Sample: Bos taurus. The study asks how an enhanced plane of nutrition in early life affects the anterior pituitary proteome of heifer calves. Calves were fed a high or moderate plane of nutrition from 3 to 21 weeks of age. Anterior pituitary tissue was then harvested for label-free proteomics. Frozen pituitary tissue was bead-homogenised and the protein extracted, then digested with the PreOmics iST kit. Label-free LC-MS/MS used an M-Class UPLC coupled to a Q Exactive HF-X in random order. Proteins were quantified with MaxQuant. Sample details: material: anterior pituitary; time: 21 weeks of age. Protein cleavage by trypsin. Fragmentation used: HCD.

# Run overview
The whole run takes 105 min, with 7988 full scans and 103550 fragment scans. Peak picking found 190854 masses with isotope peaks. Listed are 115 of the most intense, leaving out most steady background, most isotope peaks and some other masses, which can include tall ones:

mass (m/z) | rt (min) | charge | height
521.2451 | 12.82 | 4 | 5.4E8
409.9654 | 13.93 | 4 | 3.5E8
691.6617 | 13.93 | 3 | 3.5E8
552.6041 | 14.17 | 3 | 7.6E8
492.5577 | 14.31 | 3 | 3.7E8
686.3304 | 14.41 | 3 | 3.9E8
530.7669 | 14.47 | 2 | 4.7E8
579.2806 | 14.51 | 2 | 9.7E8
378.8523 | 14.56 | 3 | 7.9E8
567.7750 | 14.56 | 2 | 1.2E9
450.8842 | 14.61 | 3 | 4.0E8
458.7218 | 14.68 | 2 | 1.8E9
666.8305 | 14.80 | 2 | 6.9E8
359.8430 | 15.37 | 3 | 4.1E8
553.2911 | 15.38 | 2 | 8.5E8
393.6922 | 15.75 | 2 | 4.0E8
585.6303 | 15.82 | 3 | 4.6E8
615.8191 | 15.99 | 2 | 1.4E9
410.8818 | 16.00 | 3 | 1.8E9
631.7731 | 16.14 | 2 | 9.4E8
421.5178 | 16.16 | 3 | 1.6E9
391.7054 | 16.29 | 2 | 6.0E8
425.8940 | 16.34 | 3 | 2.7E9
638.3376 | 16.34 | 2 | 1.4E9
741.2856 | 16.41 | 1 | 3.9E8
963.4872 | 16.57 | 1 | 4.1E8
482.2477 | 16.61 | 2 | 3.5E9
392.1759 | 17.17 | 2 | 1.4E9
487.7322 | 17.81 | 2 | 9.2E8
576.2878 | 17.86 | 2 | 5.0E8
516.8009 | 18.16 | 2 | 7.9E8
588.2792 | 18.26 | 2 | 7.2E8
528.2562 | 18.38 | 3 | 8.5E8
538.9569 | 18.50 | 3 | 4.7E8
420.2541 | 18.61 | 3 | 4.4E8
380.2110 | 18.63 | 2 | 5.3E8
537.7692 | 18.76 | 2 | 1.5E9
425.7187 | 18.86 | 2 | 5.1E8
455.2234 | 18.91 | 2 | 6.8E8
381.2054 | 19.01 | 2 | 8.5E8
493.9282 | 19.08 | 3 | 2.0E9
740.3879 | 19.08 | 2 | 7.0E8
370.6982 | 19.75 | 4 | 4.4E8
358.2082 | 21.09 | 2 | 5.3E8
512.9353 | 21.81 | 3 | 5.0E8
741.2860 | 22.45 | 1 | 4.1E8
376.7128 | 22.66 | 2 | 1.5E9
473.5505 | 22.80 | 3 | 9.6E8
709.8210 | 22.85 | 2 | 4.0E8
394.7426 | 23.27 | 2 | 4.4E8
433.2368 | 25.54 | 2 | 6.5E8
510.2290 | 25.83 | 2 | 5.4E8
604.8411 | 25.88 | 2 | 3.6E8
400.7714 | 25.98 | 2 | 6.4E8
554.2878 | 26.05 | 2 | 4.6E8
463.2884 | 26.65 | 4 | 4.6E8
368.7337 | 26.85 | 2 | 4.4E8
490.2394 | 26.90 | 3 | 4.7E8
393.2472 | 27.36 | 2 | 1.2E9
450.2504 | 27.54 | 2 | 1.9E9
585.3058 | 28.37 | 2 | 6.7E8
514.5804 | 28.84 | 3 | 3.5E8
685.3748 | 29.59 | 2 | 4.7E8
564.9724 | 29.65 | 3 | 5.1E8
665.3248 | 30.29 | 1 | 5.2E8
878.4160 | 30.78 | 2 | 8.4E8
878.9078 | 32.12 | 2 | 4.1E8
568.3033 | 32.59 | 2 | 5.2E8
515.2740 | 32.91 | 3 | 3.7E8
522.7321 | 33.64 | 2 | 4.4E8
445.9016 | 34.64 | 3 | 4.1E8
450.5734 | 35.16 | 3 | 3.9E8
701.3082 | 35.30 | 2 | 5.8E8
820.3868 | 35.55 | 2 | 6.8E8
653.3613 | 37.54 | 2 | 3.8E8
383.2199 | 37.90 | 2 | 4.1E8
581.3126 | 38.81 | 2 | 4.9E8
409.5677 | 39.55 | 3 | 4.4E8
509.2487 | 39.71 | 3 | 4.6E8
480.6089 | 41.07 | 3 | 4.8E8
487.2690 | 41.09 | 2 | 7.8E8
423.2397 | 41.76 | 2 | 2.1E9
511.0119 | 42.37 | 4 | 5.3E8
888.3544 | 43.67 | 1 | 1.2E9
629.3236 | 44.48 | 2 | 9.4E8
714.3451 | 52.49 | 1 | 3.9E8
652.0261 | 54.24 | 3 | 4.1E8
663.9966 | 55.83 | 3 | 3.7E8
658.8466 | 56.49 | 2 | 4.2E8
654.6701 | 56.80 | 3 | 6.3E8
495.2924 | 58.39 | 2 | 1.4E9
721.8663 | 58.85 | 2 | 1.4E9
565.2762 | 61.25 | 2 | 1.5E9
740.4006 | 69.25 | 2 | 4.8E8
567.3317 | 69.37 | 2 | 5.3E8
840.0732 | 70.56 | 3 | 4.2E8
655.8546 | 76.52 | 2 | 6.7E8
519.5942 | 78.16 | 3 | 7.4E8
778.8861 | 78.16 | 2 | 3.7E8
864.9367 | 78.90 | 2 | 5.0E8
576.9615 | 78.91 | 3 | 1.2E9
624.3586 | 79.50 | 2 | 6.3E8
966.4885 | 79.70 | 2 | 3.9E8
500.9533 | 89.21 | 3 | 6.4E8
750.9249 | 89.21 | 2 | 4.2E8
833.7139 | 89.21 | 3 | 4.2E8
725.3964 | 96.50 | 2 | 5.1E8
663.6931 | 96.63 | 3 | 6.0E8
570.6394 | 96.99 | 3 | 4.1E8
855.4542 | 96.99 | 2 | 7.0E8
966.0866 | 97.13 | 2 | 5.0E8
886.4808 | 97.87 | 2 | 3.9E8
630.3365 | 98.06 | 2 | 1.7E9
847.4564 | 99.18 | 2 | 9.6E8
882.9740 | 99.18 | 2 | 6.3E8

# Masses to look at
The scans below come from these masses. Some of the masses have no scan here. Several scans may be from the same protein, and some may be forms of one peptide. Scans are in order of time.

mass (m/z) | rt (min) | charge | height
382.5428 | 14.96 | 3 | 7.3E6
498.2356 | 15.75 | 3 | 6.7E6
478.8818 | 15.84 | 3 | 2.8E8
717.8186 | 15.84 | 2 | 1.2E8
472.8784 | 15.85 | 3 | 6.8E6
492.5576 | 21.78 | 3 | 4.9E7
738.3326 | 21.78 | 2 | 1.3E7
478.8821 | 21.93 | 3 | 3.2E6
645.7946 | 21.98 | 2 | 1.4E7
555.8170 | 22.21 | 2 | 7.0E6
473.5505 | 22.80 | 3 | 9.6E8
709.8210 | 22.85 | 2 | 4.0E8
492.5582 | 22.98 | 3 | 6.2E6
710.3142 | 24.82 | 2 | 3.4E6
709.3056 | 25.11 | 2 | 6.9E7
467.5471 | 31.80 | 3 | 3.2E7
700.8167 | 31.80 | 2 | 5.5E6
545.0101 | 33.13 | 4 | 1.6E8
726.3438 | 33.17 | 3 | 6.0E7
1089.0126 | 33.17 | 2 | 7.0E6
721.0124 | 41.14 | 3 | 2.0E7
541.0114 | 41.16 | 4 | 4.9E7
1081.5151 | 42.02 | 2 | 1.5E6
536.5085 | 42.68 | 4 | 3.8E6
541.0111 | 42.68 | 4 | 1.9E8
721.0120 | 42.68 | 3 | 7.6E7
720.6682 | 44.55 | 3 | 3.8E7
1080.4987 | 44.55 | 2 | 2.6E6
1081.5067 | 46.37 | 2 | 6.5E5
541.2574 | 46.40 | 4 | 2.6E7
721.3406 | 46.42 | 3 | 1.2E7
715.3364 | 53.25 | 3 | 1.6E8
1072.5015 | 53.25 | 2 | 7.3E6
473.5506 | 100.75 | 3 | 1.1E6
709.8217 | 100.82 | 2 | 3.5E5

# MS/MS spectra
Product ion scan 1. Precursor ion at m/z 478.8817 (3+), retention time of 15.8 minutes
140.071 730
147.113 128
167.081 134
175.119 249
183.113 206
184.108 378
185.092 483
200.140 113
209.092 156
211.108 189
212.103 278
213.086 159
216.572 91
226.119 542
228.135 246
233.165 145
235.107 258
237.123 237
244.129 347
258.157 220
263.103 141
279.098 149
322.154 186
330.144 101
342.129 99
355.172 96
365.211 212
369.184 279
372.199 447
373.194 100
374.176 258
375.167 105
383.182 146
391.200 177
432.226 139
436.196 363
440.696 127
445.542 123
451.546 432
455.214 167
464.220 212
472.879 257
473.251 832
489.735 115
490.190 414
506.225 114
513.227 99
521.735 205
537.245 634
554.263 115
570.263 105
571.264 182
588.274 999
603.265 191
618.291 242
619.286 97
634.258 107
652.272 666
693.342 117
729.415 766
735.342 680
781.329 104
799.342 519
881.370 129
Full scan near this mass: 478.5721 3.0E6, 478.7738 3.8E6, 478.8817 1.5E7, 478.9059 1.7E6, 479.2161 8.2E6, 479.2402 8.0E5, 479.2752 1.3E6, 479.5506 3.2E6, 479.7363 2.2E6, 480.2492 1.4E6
Fragment matches: 175.119 (y(1)), 212.103 (b(2)-H2O), 213.086 (b(2)-NH3), 258.157 (y(2)-CH4SO), 322.154 (y(2)), 372.199 (y(3)-CH4SO), 375.167 (b(3)-H2O), 383.182 (b(6)-H2O^2), 391.200 (int. DKF), 436.196 (y(3)), 440.696 (b(7)-H2O^2), 455.214 (y(7)-H2O^2), 464.220 (y(7)^2), 472.879 (parent-H2O^3), 489.735 (y(8)-CH4SO^2), 490.190 (b(4)-H2O), 506.225 (int. DKFD), 513.227 (y(8)-NH3^2), 521.735 (y(8)^2), 537.245 (y(4)), 554.263 (int. YDKF), 571.264 (y(9)-CH4SO^2), 588.274 (y(5)-CH4SO), 603.265 (y(9)^2), 618.291 (b(5)-H2O), 634.258 (y(5)-H2O), 652.272 (y(5)), 735.342 (y(6)-CH4SO), 781.329 (y(6)-H2O), 799.342 (y(6)), 881.370 (b(7)-NH3)
Top hit: QTYDKFDTNM[Oxidation]R (confidence 0.99)

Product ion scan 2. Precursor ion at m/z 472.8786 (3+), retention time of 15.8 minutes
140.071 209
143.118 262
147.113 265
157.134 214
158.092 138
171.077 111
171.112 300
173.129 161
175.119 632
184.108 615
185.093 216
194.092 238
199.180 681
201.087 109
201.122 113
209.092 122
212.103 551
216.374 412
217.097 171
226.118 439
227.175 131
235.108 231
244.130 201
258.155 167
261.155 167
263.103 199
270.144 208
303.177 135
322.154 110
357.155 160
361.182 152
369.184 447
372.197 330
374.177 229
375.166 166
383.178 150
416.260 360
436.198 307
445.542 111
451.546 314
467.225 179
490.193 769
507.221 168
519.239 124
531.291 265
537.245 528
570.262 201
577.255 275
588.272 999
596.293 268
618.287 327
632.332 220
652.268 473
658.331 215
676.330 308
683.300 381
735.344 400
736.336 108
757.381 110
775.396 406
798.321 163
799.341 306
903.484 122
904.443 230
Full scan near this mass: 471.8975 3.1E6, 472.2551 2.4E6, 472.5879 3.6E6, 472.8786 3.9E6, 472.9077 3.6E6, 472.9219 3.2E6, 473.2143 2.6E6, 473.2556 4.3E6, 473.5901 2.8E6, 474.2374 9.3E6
Compared with scan 1, this peptide measures about 18.01 Da lighter. Shared peaks include scan 1's y(1), y(2), y(3), y(4), y(5) and y(6).
Fragment matches: 158.092 (y(1)-NH3), 175.119 (y(1)), 184.108 (a(2)), 194.092 (b(2)-H2O), 212.103 (b(2)), 258.155 (y(2)-CH4SO), 322.154 (y(2)), 357.155 (b(3)-H2O), 372.197 (y(3)-CH4SO), 374.177 (b(6)-H2O^2), 375.166 (b(3)), 383.178 (b(6)^2), 436.198 (y(3)), 451.546 (parent-CH4SO^3), 490.193 (b(4)), 519.239 (y(4)-H2O), 537.245 (y(4)), 588.272 (y(5)-CH4SO), 618.287 (b(5)), 652.268 (y(5)), 735.344 (y(6)-CH4SO), 799.341 (y(6))
Top hit: QT[Dehydrated]YDKFDTNM[Oxidation]R (confidence 0.75); alternatively QTYD[Dehydrated]KFDTNM[Oxidation]R (confidence 0.10)

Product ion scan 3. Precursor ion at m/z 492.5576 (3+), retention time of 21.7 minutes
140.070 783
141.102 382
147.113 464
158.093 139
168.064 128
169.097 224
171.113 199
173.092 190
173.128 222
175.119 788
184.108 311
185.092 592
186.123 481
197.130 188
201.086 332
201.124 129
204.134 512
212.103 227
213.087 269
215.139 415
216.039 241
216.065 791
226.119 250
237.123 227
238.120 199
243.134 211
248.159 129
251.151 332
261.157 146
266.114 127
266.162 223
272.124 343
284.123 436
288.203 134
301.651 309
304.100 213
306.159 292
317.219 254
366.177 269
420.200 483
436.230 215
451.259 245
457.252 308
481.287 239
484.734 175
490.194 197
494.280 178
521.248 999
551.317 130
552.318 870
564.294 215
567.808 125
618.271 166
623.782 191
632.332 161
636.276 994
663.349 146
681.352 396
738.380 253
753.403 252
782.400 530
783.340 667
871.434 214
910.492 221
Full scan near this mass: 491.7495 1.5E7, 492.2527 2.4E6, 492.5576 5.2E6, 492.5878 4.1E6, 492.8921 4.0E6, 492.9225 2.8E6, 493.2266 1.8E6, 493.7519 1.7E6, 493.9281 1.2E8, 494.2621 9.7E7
Relative to scan 1, the neutral mass is about 41.03 Da heavier. The peaks in common include that scan's y(1). Moved by the same mass, divided by the ion's charge: that scan's y(7)^2 to 484.734, y(9)^2 to 623.782.
Fragment matches: 158.093 (y(1)-NH3), 175.119 (y(1)), 212.103 (b(2)-H2O), 213.087 (b(2)-NH3), 306.159 (y(2)), 420.200 (y(3)), 484.734 (y(7)^2), 490.194 (b(4)-H2O), 521.248 (y(4)), 618.271 (y(5)-H2O), 623.782 (y(9)^2), 636.276 (y(5)), 783.340 (y(6))
Top hit: QTYDK[Carbamidomethyl]FDTNMR (confidence 0.90)

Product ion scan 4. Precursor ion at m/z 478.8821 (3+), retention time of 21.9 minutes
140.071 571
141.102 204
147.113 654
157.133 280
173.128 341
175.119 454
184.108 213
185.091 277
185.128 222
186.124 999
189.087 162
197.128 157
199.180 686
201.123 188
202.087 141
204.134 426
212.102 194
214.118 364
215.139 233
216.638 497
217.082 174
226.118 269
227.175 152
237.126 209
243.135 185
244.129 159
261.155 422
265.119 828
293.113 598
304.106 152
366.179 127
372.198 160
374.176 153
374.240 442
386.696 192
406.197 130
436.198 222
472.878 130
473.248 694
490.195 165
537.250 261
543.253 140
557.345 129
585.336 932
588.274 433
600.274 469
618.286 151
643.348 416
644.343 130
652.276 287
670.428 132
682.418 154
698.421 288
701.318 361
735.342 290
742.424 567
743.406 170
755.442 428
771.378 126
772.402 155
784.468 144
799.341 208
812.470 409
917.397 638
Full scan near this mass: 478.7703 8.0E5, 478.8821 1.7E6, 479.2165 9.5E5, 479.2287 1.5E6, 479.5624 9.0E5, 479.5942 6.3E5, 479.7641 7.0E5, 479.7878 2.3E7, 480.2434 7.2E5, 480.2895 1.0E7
Same precursor as scan 1, but 6 min later. Recurring here: scan 1's y(1), y(3), y(4), y(5) and y(6).
Fragment matches: 175.119 (y(1)), 212.102 (b(2)-H2O), 372.198 (y(3)-CH4SO), 436.198 (y(3)), 472.878 (parent-H2O^3), 473.248 (y(4)-CH4SO), 490.195 (b(4)-H2O), 537.250 (y(4)), 588.274 (y(5)-CH4SO), 618.286 (b(5)-H2O), 652.276 (y(5)), 735.342 (y(6)-CH4SO), 799.341 (y(6))
Top hit: QTYDKFDTNM[Oxidation]R (confidence 0.90)
Probable second peptide in the scan: RVSLELGGK (2+, m/z 479.79): 147.113 (y(1)), 204.134 (y(2)), 261.155 (y(3)), 374.240 (y(4)), 585.336 (b(5)), 698.421 (b(6)), 755.442 (b(7))

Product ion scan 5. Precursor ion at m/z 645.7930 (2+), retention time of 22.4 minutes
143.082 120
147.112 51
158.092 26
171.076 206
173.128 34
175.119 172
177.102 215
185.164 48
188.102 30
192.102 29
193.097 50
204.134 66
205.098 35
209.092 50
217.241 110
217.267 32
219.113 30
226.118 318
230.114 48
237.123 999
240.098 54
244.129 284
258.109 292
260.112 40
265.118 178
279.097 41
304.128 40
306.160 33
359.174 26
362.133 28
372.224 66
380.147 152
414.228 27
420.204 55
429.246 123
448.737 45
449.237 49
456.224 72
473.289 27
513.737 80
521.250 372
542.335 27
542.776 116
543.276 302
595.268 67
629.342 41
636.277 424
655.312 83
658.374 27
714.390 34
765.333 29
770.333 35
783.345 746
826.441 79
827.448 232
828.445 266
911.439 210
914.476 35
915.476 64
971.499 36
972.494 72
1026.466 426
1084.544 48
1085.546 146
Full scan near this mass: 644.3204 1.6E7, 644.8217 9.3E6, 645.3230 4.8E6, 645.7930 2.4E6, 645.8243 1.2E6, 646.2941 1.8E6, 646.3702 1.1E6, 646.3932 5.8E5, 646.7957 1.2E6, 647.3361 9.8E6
Compared with scan 3, the neutral mass is about 185.08 Da lighter. The peaks in common include scan 3's y(1), y(2), y(3), y(4), y(5) and y(6).
Fragment matches: 158.092 (y(1)-NH3), 175.119 (y(1)), 237.123 (a(2)), 244.129 (int. DK), 265.118 (b(2)), 279.097 (int. YD), 306.160 (y(2)), 362.133 (b(3)-H2O), 380.147 (b(3)), 420.204 (y(3)), 456.224 (y(7)^2), 513.737 (y(8)^2), 521.250 (y(4)), 595.268 (y(9)^2), 636.277 (y(5)), 655.312 (b(5)), 765.333 (y(6)-H2O), 770.333 (b(6)), 783.345 (y(6)), 911.439 (y(7)), 1026.466 (y(8))
Top hit: TYDKFDTNMR (confidence 0.99)

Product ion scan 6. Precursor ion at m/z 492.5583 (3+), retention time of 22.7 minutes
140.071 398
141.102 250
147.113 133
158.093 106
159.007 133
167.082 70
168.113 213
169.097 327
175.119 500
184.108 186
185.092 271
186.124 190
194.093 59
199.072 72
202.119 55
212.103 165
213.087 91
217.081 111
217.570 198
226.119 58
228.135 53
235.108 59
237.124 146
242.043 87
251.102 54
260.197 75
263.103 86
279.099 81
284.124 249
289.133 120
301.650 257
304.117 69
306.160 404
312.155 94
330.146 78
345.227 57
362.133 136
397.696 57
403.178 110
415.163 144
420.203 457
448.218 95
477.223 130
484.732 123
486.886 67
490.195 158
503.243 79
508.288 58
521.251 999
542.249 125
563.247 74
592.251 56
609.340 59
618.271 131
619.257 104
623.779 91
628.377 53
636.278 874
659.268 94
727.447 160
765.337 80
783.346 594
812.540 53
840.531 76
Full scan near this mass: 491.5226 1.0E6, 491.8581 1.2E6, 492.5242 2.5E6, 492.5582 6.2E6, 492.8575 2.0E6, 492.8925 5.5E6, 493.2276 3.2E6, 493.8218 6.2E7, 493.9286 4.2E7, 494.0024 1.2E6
Same precursor as scan 3. Shared peaks include scan 3's y(1), y(2), y(3), y(4), y(5), y(6), y(7)^2 and y(9)^2.
Fragment matches: 158.093 (y(1)-NH3), 175.119 (y(1)), 199.072 (int. DT-H2O), 202.119 (a(2)), 212.103 (b(2)-H2O), 213.087 (b(2)-NH3), 217.081 (int. DT), 235.108 (int. FD-CO), 251.102 (int. YD-CO), 263.103 (int. FD), 279.099 (int. YD), 289.133 (y(2)-NH3), 306.160 (y(2)), 403.178 (y(3)-NH3), 420.203 (y(3)), 448.218 (int. DK[Carbamidomethyl]F), 484.732 (y(7)^2), 486.886 (parent-NH3^3), 490.195 (b(4)-H2O), 503.243 (y(4)-H2O), 521.251 (y(4)), 542.249 (y(8)^2), 563.247 (int. DK[Carbamidomethyl]FD), 618.271 (y(5)-H2O), 619.257 (y(5)-NH3), 623.779 (y(9)^2), 636.278 (y(5)), 765.337 (y(6)-H2O), 783.346 (y(6))
Top hit: QTYDK[Carbamidomethyl]FDTNMR (confidence 0.90)

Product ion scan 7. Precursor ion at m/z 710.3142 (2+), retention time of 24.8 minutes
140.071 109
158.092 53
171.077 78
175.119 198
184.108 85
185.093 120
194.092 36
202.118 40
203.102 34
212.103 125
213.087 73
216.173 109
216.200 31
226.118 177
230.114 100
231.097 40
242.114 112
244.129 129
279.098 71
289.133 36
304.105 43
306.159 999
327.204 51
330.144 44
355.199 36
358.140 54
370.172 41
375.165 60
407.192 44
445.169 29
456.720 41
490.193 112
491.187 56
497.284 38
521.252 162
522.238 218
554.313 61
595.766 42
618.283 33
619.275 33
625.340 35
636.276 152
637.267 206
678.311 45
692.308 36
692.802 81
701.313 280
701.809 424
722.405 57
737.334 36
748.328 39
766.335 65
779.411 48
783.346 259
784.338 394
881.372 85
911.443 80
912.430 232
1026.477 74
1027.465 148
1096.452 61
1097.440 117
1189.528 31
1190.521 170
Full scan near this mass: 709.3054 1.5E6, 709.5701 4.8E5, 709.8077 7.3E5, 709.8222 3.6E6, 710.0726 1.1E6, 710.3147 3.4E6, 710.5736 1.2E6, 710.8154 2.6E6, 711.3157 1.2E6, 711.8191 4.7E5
Compared with scan 3, this peptide measures about 56.04 Da lighter. The peaks in common include that scan's y(1) and y(2). Shifted by that mass, divided by the ion's charge: scan 3's y(7)^2 to 456.720, y(9)^2 to 595.766.
Fragment matches: 158.092 (y(1)-NH3), 175.119 (y(1)), 202.118 (a(2)), 212.103 (b(2)-H2O), 213.087 (b(2)-NH3), 230.114 (b(2)), 244.129 (int. DK), 279.098 (int. YD), 289.133 (y(2)-NH3), 306.159 (y(2)), 375.165 (b(3)-H2O), 407.192 (int. YDK), 456.720 (y(7)^2), 490.193 (b(4)-H2O), 491.187 (b(4)-NH3), 522.238 (y(4)), 595.766 (y(9)^2), 618.283 (b(5)-H2O), 619.275 (b(5)-NH3), 637.267 (y(5)), 701.313 (parent-H2O^2), 701.809 (parent-NH3^2), 766.335 (b(6)-NH3), 784.338 (y(6)), 881.372 (b(7)-NH3), 912.430 (y(7)), 1027.465 (y(8)), 1096.452 (b(9)-H2O), 1097.440 (b(9)-NH3), 1190.521 (y(9))
Top hit: QTYDKFDTN[Deamidated]MR (confidence 0.99)

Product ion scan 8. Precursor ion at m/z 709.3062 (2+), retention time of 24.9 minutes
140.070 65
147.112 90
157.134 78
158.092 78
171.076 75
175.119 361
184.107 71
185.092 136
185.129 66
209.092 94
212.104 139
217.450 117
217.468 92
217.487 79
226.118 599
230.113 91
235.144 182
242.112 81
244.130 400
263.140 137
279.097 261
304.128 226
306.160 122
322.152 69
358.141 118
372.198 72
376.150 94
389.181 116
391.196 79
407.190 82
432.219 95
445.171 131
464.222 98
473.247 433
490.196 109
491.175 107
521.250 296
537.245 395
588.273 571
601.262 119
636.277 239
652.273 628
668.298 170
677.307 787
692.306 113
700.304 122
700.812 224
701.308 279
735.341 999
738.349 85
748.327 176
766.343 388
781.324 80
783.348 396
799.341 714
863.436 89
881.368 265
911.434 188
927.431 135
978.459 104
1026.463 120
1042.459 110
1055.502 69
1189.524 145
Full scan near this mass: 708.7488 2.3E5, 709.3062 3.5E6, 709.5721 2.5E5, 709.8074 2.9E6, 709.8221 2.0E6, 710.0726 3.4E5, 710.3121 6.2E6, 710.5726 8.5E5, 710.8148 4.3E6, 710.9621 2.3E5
Relative to scan 1, the neutral mass is about 17.03 Da lighter. The peaks in common include scan 1's y(1), y(2), y(4), y(5), y(6) and y(7)^2.
Fragment matches: 158.092 (y(1)-NH3), 175.119 (y(1)), 185.092 (a(2)), 322.152 (y(2)), 358.141 (b(3)-H2O), 372.198 (y(3)-CH4SO), 376.150 (b(3)), 391.196 (int. DKF), 407.190 (int. YDK), 432.219 (y(7)-CH4SO^2), 464.222 (y(7)^2), 473.247 (y(4)-CH4SO), 491.175 (b(4)), 537.245 (y(4)), 588.273 (y(5)-CH4SO), 601.262 (b(5)-H2O), 652.273 (y(5)), 677.307 (parent-CH4SO^2), 700.304 (parent-H2O^2), 735.341 (y(6)-CH4SO), 738.349 (a(6)), 748.327 (b(6)-H2O), 766.343 (b(6)), 781.324 (y(6)-H2O), 799.341 (y(6)), 863.436 (y(7)-CH4SO), 881.368 (b(7)), 927.431 (y(7)), 978.459 (y(8)-CH4SO), 1042.459 (y(8))
Top hit: [Gln->pyro-Glu]-QTYDKFDTNM[Oxidation]R (confidence 0.99)

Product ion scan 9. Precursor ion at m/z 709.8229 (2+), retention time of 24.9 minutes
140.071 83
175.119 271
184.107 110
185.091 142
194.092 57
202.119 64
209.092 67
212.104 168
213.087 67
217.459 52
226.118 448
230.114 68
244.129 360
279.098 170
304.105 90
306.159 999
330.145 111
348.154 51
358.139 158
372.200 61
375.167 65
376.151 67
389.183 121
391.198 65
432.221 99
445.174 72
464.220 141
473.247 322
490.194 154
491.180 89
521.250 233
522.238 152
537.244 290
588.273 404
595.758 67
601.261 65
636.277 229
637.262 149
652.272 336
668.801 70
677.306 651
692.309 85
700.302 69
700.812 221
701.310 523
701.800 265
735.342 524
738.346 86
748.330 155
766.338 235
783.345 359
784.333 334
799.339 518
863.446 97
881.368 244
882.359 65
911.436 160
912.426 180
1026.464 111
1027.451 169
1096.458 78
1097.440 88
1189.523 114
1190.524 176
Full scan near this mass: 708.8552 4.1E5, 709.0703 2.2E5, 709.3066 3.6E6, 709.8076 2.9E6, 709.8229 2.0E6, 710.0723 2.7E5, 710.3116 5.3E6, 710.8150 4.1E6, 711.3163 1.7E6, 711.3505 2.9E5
Compared with scan 3, this peptide measures about 57.02 Da lighter. Shared peaks include that scan's y(1), y(2), y(4), y(5) and y(6).
Fragment matches: 175.119 (y(1)), 202.119 (a(2)), 212.104 (b(2)-H2O), 213.087 (b(2)-NH3), 230.114 (b(2)), 306.159 (y(2)), 375.167 (b(3)-H2O), 376.151 (b(3)-NH3), 391.198 (int. DKF), 490.194 (b(4)-H2O), 491.180 (b(4)-NH3), 521.250 (y(4)), 636.277 (y(5)), 700.812 (parent-H2O^2), 701.310 (parent-NH3^2), 766.338 (b(6)-NH3), 783.345 (y(6)), 881.368 (b(7)-NH3), 911.436 (y(7)), 1026.464 (y(8)), 1096.458 (b(9)-NH3), 1189.523 (y(9))
Top hit: QTYDKFDTNMR (confidence 0.99)

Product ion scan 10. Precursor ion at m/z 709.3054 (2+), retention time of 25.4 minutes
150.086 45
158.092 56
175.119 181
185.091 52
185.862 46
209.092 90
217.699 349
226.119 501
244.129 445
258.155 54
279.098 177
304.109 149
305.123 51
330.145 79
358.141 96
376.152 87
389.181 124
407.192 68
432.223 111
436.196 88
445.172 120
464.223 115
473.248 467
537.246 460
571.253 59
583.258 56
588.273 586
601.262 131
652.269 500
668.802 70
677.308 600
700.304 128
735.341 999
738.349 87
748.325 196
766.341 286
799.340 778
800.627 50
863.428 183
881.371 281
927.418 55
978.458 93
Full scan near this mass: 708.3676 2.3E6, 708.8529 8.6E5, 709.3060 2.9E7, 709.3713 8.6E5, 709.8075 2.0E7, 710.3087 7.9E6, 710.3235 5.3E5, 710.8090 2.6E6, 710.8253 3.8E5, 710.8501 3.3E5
Same precursor as scan 8. Shared peaks include that scan's b(3), b(6), b(7), y(1), y(4), y(5), y(6) and y(7)^2.
Fragment matches: 158.092 (y(1)-NH3), 175.119 (y(1)), 185.091 (a(2)), 258.155 (y(2)-CH4SO), 305.123 (y(2)-NH3), 358.141 (b(3)-H2O), 376.152 (b(3)), 407.192 (int. YDK), 432.223 (y(7)-CH4SO^2), 436.196 (y(3)), 464.223 (y(7)^2), 473.248 (y(4)-CH4SO), 537.246 (y(4)), 588.273 (y(5)-CH4SO), 601.262 (b(5)-H2O), 652.269 (y(5)), 677.308 (parent-CH4SO^2), 700.304 (parent-H2O^2), 735.341 (y(6)-CH4SO), 738.349 (a(6)), 748.325 (b(6)-H2O), 766.341 (b(6)), 799.340 (y(6)), 881.371 (b(7)), 978.458 (y(8)-CH4SO)
Top hit: [Gln->pyro-Glu]-QTYDKFDTNM[Oxidation]R (confidence 0.99)

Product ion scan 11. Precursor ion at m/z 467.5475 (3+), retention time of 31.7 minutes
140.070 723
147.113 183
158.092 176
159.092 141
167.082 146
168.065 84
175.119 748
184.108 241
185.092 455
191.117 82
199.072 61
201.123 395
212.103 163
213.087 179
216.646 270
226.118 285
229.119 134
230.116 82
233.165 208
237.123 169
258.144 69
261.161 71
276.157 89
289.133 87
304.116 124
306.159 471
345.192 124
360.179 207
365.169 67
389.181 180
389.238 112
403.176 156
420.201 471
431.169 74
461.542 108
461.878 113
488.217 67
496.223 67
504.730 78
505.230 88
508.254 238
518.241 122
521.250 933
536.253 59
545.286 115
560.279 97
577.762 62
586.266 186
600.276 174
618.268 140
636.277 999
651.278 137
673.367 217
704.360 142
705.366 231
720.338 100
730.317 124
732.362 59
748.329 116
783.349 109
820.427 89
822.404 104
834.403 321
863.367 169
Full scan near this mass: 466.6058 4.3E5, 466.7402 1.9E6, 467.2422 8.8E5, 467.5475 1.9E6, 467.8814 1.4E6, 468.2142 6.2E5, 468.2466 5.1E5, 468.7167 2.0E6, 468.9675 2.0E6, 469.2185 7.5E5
Against scan 9, the neutral mass is about 18.01 Da lighter. Shared peaks include that scan's b(2), y(1), y(2), y(4), y(5) and y(6).
Fragment matches: 158.092 (y(1)-NH3), 175.119 (y(1)), 212.103 (b(2)-H2O), 213.087 (b(2)-NH3), 226.118 (int. D[Dehydrated]K), 230.116 (b(2)), 289.133 (y(2)-NH3), 306.159 (y(2)), 389.181 (int. YD[Dehydrated]K), 403.176 (y(3)-NH3), 420.201 (y(3)), 461.542 (parent-H2O^3), 461.878 (parent-NH3^3), 488.217 (int. D[Dehydrated]KFD), 496.223 (y(8)-NH3^2), 504.730 (y(8)^2), 505.230 (y(8)^2 iso1), 521.250 (y(4)), 536.253 (int. YD[Dehydrated]KF), 586.266 (y(9)^2), 600.276 (b(5)-H2O), 618.268 (y(5)-H2O), 636.277 (y(5)), 748.329 (b(6)-NH3), 783.349 (y(6)), 863.367 (b(7)-NH3)
Top hit: QTYD[Dehydrated]KFDTNMR (confidence 0.90)

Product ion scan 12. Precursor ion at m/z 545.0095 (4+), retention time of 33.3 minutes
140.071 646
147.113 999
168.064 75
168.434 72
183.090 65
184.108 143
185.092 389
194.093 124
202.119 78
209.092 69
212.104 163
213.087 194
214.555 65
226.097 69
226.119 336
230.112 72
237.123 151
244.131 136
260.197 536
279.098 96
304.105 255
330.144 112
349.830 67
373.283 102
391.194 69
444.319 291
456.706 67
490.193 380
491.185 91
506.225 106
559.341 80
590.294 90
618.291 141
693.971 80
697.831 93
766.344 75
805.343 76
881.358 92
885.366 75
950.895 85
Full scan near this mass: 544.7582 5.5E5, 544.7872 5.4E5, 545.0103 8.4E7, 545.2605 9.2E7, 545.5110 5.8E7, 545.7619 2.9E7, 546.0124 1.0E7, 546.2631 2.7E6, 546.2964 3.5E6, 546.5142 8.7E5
Fragment matches: 147.113 (y(1)), 202.119 (a(2)), 212.104 (b(2)-H2O), 213.087 (b(2)-NH3), 230.112 (b(2)), 244.131 (int. DK), 260.197 (y(2)), 279.098 (int. YD), 373.283 (y(3)), 444.319 (y(4)), 490.193 (b(4)-H2O), 491.185 (b(4)-NH3), 506.225 (int. DKFD), 559.341 (y(5)), 618.291 (b(5)-H2O), 697.831 (y(12)^2), 766.344 (b(6)-NH3), 881.358 (b(7)-NH3), 950.895 (b(16)-NH3^2)
Top hit: QTYDKFDTNM[Oxidation]RSDDALLK (confidence 0.90)

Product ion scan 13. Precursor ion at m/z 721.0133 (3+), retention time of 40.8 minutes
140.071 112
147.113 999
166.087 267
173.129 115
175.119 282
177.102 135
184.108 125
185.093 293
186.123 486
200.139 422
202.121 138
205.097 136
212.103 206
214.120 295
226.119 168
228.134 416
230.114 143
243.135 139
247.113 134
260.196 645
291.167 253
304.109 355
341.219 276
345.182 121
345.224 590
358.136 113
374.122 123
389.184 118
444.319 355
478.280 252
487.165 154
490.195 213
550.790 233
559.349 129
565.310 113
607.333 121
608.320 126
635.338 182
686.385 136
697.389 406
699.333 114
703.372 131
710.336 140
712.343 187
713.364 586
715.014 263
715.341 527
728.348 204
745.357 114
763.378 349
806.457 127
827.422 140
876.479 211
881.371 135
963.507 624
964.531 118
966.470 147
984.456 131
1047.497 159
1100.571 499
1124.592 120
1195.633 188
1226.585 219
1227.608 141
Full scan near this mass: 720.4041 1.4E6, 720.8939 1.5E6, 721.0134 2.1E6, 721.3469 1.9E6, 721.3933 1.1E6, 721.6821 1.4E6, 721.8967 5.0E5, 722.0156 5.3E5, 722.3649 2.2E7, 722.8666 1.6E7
Compared with scan 12, this peptide measures about 15.99 Da lighter. Recurring here: that scan's b(2), y(1), y(2), y(4) and y(5).
Fragment matches: 147.113 (y(1)), 202.121 (a(2)), 212.103 (b(2)-H2O), 230.114 (b(2)), 260.196 (y(2)), 444.319 (y(4)), 490.195 (b(4)-H2O), 559.349 (y(5)), 715.014 (parent-H2O^3), 715.341 (parent-NH3^3), 763.378 (y(13)^2), 827.422 (y(14)^2), 881.371 (b(7)-NH3), 966.470 (y(16)^2)
Top hit: QTYDKFDTNMRSDDALLK (confidence 0.90)

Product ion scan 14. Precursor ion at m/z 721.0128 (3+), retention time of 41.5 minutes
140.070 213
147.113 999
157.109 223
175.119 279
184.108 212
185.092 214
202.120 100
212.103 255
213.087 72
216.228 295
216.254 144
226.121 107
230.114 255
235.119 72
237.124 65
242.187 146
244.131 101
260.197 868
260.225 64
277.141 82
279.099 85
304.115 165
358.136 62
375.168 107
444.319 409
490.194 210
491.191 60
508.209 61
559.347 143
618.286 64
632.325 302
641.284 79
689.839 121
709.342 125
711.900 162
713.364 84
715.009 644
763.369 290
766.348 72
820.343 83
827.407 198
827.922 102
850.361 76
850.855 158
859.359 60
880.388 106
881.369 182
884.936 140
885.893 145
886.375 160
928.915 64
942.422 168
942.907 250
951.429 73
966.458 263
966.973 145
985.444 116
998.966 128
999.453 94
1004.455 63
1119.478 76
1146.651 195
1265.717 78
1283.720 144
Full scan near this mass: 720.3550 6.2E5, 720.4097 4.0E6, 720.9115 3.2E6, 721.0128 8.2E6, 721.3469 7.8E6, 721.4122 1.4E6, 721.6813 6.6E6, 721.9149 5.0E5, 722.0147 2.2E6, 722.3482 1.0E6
Same precursor as scan 13. The peaks in common include scan 13's b(2), y(1), y(2), y(4), y(5), y(13)^2, y(14)^2 and y(16)^2.
Fragment matches: 147.113 (y(1)), 202.120 (a(2)), 212.103 (b(2)-H2O), 213.087 (b(2)-NH3), 230.114 (b(2)), 242.187 (y(2)-H2O), 244.131 (int. DK), 260.197 (y(2)), 279.099 (int. YD), 375.168 (b(3)-H2O), 444.319 (y(4)), 490.194 (b(4)-H2O), 508.209 (b(4)), 559.347 (y(5)), 618.286 (b(5)-H2O), 632.325 (y(11)^2), 689.839 (y(12)^2), 715.009 (parent-H2O^3), 763.369 (y(13)^2), 766.348 (b(6)-NH3), 827.407 (y(14)^2), 850.361 (b(14)-H2O^2), 850.855 (b(14)-NH3^2), 859.359 (b(14)^2), 880.388 (b(7)-H2O), 881.369 (b(7)-NH3), 884.936 (y(15)^2), 886.375 (b(15)-NH3^2), 942.422 (b(16)-H2O^2), 942.907 (b(16)-NH3^2), 951.429 (b(16)^2), 966.458 (y(16)^2), 998.966 (b(17)-H2O^2), 999.453 (b(8))
Top hit: QTYDKFDTNMRSDDALLK (confidence 0.99)

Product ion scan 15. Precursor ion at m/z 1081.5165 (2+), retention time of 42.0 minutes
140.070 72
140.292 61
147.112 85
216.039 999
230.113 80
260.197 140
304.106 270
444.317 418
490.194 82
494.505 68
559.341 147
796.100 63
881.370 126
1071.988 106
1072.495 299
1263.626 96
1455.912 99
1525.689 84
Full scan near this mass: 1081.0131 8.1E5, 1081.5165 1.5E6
Fragment matches: 147.112 (y(1)), 230.113 (b(2)), 260.197 (y(2)), 444.317 (y(4)), 490.194 (b(4)-H2O), 559.341 (y(5)), 881.370 (b(7)-NH3), 1072.495 (parent-NH3^2), 1263.626 (y(11))
Top hit: QTYDKFDTNMRSDDALLK picked at isotope +1 (confidence 0.90)

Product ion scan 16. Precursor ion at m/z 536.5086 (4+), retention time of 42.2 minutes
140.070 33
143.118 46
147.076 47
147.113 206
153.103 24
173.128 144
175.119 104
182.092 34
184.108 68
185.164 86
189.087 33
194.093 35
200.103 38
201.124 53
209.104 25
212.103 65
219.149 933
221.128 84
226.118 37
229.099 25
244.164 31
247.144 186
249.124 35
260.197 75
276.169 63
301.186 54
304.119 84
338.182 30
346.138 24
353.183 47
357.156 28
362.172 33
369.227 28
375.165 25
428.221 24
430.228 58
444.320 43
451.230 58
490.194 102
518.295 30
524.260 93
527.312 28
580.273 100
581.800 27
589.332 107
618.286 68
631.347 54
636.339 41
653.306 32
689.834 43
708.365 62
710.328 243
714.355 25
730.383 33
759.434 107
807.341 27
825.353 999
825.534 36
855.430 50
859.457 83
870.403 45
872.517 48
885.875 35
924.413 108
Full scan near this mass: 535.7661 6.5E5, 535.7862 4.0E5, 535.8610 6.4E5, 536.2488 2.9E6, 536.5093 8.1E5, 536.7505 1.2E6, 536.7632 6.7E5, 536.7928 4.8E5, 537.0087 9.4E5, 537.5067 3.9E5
Fragment matches: 147.113 (y(1)), 184.108 (a(2)), 194.093 (b(2)-H2O), 212.103 (b(2)), 260.197 (y(2)), 357.156 (b(3)-H2O), 375.165 (b(3)), 444.320 (y(4)), 490.194 (b(4)), 581.800 (y(10)^2), 618.286 (b(5)), 689.834 (y(12)^2), 885.875 (b(15)^2)
Top hit: QT[Dehydrated]YDKFDTNMRSDDALLK (confidence 0.35)

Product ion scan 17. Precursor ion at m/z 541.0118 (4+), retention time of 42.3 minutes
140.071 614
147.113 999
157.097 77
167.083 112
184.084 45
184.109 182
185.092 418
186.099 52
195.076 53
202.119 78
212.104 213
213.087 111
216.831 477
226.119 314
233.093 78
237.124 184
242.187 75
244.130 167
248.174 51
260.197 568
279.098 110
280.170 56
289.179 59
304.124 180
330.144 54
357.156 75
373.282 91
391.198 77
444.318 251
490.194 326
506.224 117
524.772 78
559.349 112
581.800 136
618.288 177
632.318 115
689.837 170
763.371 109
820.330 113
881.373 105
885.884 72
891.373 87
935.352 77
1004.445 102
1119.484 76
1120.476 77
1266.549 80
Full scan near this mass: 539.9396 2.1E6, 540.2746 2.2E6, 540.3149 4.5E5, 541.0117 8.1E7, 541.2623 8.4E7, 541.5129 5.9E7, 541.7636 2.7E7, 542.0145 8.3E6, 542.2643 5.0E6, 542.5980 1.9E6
The same neutral mass as scan 13, at another charge, but 2 min later. Recurring here: that scan's y(1), y(2), y(4), y(5) and y(13)^2.
Fragment matches: 147.113 (y(1)), 202.119 (a(2)), 212.104 (b(2)-H2O), 213.087 (b(2)-NH3), 242.187 (y(2)-H2O), 244.130 (int. DK), 260.197 (y(2)), 279.098 (int. YD), 373.282 (y(3)), 391.198 (int. DKF), 444.318 (y(4)), 490.194 (b(4)-H2O), 506.224 (int. DKFD), 524.772 (y(9)^2), 559.349 (y(5)), 581.800 (y(10)^2), 618.288 (b(5)-H2O), 632.318 (y(11)^2), 689.837 (y(12)^2), 763.371 (y(13)^2), 881.373 (b(7)-NH3)
Top hit: QTYDKFDTNMRSDDALLK (confidence 0.99)

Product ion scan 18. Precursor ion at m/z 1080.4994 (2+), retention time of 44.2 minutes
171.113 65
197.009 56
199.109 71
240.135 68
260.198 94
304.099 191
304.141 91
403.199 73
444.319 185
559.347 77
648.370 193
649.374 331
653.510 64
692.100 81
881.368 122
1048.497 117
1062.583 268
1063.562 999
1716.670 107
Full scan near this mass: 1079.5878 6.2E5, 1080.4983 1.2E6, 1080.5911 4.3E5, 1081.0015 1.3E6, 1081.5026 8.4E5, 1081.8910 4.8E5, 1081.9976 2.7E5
Against scan 12, the neutral mass is about 17.02 Da lighter. Shared peaks include that scan's y(2), y(4) and y(5).
Fragment matches: 260.198 (y(2)), 444.319 (y(4)), 559.347 (y(5)), 881.368 (b(7)), 1048.497 (parent-CH4SO^2), 1716.670 (b(14))
Top hit: [Gln->pyro-Glu]-QTYDKFDTNM[Oxidation]RSDDALLK (confidence 0.60)

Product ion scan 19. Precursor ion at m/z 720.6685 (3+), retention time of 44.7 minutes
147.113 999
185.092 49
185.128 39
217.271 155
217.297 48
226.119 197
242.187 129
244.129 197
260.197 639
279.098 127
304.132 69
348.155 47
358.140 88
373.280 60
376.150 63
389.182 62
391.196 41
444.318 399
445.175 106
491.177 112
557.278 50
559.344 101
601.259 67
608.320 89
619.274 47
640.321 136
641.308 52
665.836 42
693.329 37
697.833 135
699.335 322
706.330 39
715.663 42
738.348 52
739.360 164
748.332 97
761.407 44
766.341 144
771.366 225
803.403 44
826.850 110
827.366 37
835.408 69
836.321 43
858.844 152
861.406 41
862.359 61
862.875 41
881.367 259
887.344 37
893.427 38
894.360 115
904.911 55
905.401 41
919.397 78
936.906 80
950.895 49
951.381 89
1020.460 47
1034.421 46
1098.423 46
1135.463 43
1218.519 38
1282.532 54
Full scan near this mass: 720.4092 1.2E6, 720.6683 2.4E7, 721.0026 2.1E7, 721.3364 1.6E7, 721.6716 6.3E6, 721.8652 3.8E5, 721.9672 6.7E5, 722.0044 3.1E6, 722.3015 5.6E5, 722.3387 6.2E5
Relative to scan 12, this peptide measures about 17.03 Da lighter. The peaks in common include scan 12's y(1), y(2), y(3), y(4), y(5) and y(12)^2.
Fragment matches: 147.113 (y(1)), 185.092 (a(2)), 185.128 (int. AL), 242.187 (y(2)-H2O), 244.129 (int. DK), 260.197 (y(2)), 279.098 (int. YD), 348.155 (a(3)), 358.140 (b(3)-H2O), 373.280 (y(3)), 376.150 (b(3)), 391.196 (int. DKF), 444.318 (y(4)), 491.177 (b(4)), 559.344 (y(5)), 601.259 (b(5)-H2O), 608.320 (y(11)-CH4SO^2), 619.274 (b(5)), 640.321 (y(11)^2), 665.836 (y(12)-CH4SO^2), 697.833 (y(12)^2), 699.335 (parent-CH4SO^3), 738.348 (a(6)), 748.332 (b(6)-H2O), 761.407 (y(7)), 766.341 (b(6)), 771.366 (y(13)^2), 835.408 (y(14)^2), 858.844 (b(14)^2), 881.367 (b(7)), 894.360 (b(15)^2)
Top hit: [Gln->pyro-Glu]-QTYDKFDTNM[Oxidation]RSDDALLK (confidence 0.99)

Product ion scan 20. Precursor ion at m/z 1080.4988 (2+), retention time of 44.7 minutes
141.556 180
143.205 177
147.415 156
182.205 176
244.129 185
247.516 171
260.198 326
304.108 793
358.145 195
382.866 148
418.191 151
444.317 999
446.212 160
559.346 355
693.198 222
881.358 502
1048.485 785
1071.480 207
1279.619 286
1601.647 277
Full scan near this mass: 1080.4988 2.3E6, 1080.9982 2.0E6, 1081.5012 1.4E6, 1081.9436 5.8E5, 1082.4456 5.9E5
Same neutral mass as scan 19, in a different charge state and at about the same time. Recurring here: that scan's b(7), y(2), y(4) and y(5).
Fragment matches: 244.129 (int. DK), 260.198 (y(2)), 358.145 (b(3)-H2O), 444.317 (y(4)), 559.346 (y(5)), 881.358 (b(7)), 1071.480 (parent-H2O^2), 1279.619 (y(11)), 1601.647 (b(13))
Top hit: [Gln->pyro-Glu]-QTYDKFDTNM[Oxidation]RSDDALLK (confidence 0.60)

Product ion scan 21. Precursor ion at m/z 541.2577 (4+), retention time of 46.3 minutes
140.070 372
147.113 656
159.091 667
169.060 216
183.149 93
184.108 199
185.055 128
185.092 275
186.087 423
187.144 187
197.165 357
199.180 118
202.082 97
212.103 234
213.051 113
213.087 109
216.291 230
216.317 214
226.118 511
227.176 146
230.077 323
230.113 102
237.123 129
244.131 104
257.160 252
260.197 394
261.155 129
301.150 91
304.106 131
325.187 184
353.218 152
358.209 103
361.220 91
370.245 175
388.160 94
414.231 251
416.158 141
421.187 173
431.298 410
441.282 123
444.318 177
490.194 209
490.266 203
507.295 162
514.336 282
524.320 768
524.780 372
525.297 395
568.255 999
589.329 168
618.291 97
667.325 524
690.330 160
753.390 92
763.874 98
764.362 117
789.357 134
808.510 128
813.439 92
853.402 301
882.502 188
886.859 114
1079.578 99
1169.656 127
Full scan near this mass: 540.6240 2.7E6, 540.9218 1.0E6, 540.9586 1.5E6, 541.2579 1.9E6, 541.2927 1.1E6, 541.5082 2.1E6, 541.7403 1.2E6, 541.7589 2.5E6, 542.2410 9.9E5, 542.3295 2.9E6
Relative to scan 17, the neutral mass is about 0.98 Da heavier. Recurring here: scan 17's y(1), y(2), y(4) and y(9)^2. Moved by the same mass, divided by the ion's charge: that scan's y(12)^2 to 690.330.
Fragment matches: 147.113 (y(1)), 187.144 (y(3)^2), 212.103 (b(2)-H2O), 213.087 (b(2)-NH3), 230.113 (b(2)), 260.197 (y(2)), 444.318 (y(4)), 490.194 (b(4)-H2O), 524.780 (y(9)^2), 618.291 (b(5)-H2O), 690.330 (y(12)^2), 886.859 (b(15)-NH3^2)
Top hit: QTYDKFDTN[Deamidated]MRSDDALLK (confidence 0.85)

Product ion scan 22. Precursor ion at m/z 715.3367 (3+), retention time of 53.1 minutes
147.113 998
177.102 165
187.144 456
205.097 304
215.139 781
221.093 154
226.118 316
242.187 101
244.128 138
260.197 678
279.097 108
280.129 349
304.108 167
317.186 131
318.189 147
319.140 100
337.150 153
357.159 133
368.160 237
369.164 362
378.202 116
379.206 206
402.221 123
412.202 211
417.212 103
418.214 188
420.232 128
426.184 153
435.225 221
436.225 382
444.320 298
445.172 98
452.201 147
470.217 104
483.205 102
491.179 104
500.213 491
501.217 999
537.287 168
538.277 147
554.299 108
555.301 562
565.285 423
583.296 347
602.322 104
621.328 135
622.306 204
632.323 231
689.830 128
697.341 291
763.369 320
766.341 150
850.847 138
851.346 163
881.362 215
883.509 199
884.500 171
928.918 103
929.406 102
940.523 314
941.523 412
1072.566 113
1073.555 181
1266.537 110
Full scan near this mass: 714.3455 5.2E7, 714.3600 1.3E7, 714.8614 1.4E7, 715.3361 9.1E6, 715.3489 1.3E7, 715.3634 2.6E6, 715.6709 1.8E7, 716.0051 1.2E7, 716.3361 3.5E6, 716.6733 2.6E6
Relative to scan 19, the neutral mass is about 16.00 Da lighter. Shared peaks include that scan's b(4), b(6), b(7), y(1), y(2) and y(4). Moved by the same mass, divided by the ion's charge: that scan's b(14)^2 to 850.847, y(11)^2 to 632.323, y(12)^2 to 689.830, y(13)^2 to 763.369.
Fragment matches: 147.113 (y(1)), 187.144 (y(3)^2), 242.187 (y(2)-H2O), 260.197 (y(2)), 444.320 (y(4)), 491.179 (b(4)), 632.323 (y(11)^2), 689.830 (y(12)^2), 763.369 (y(13)^2), 766.341 (b(6)), 850.847 (b(14)^2), 851.346 (b(14)^2 iso1), 881.362 (b(7))
Top hit: [Gln->pyro-Glu]-QTYDKFDTNMRSDDALLK (confidence 0.90)

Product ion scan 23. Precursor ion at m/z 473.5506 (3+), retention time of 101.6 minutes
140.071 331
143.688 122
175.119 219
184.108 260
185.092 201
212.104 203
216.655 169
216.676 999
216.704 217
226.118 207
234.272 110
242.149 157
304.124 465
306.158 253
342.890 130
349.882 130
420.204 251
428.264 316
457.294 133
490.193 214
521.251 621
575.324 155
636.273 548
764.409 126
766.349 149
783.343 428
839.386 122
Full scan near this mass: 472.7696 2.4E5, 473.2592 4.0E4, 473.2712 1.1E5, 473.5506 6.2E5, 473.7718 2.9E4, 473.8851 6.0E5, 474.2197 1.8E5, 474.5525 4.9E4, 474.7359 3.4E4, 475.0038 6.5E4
The same neutral mass as scan 9, at another charge, but 77 min later. Recurring here: scan 9's y(1), y(2), y(4), y(5) and y(6).
Fragment matches: 175.119 (y(1)), 212.104 (b(2)-H2O), 306.158 (y(2)), 420.204 (y(3)), 490.193 (b(4)-H2O), 521.251 (y(4)), 636.273 (y(5)), 766.349 (b(6)-NH3), 783.343 (y(6))
Top hit: QTYDKFDTNMR (confidence 0.99)

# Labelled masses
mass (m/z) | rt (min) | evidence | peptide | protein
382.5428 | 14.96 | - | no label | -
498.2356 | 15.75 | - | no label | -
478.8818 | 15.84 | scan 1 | QTYDKFDTNM[Oxidation]R | GH1
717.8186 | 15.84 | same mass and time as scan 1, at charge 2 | QTYDKFDTNM[Oxidation]R | GH1
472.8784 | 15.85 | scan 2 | QT[Dehydrated]YDKFDTNM[Oxidation]R (site uncertain) | GH1
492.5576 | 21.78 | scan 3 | QTYDK[Carbamidomethyl]FDTNMR | GH1
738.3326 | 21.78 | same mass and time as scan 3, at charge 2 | QTYDK[Carbamidomethyl]FDTNMR | GH1
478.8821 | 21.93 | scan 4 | QTYDKFDTNM[Oxidation]R | GH1
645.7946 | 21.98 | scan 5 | TYDKFDTNMR | GH1
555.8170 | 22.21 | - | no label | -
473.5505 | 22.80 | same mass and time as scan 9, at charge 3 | QTYDKFDTNMR | GH1
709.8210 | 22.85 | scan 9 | QTYDKFDTNMR | GH1
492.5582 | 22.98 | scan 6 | QTYDK[Carbamidomethyl]FDTNMR | GH1
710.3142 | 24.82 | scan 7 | QTYDKFDTN[Deamidated]MR | GH1
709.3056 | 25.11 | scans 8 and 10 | [Gln->pyro-Glu]-QTYDKFDTNM[Oxidation]R | GH1
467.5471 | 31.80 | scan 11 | QTYD[Dehydrated]KFDTNMR | GH1
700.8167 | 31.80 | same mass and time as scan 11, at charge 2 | QTYD[Dehydrated]KFDTNMR | GH1
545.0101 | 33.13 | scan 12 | QTYDKFDTNM[Oxidation]RSDDALLK | GH1
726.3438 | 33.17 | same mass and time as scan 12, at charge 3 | QTYDKFDTNM[Oxidation]RSDDALLK | GH1
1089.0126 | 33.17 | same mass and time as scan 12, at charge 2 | QTYDKFDTNM[Oxidation]RSDDALLK | GH1
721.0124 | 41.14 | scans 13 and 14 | QTYDKFDTNMRSDDALLK | GH1
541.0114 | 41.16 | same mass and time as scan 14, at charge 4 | QTYDKFDTNMRSDDALLK | GH1
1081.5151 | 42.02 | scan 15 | QTYDKFDTNMRSDDALLK picked at isotope +1 | GH1
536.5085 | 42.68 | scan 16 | QT[Dehydrated]YDKFDTNMRSDDALLK (only a guess) | GH1, if the peptide is right
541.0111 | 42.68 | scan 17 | QTYDKFDTNMRSDDALLK | GH1
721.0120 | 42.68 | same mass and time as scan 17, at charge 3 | QTYDKFDTNMRSDDALLK | GH1
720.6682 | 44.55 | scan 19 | [Gln->pyro-Glu]-QTYDKFDTNM[Oxidation]RSDDALLK | GH1
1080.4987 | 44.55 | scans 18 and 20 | [Gln->pyro-Glu]-QTYDKFDTNM[Oxidation]RSDDALLK (uncertain) | GH1, if the peptide is right
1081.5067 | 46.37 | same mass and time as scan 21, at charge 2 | QTYDKFDTN[Deamidated]MRSDDALLK | GH1
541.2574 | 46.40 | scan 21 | QTYDKFDTN[Deamidated]MRSDDALLK | GH1
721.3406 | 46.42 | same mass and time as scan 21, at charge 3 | QTYDKFDTN[Deamidated]MRSDDALLK | GH1
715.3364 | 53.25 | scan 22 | [Gln->pyro-Glu]-QTYDKFDTNMRSDDALLK | GH1
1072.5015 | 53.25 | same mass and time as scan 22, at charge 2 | [Gln->pyro-Glu]-QTYDKFDTNMRSDDALLK | GH1
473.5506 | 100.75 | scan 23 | QTYDKFDTNMR | GH1
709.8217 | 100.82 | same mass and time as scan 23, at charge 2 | QTYDKFDTNMR | GH1

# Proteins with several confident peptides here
- Scans 1, 2, 3, 4, 5, 6, 7, 8, 9, 10, 11, 12, 13, 14, 15, 17, 19, 21, 22 and 23: 3 peptides of Somatotropin (GH1, P01246). These scans cover residues 166-183 of its 217 residues. Scans 16, 18 and 20 may belong here too.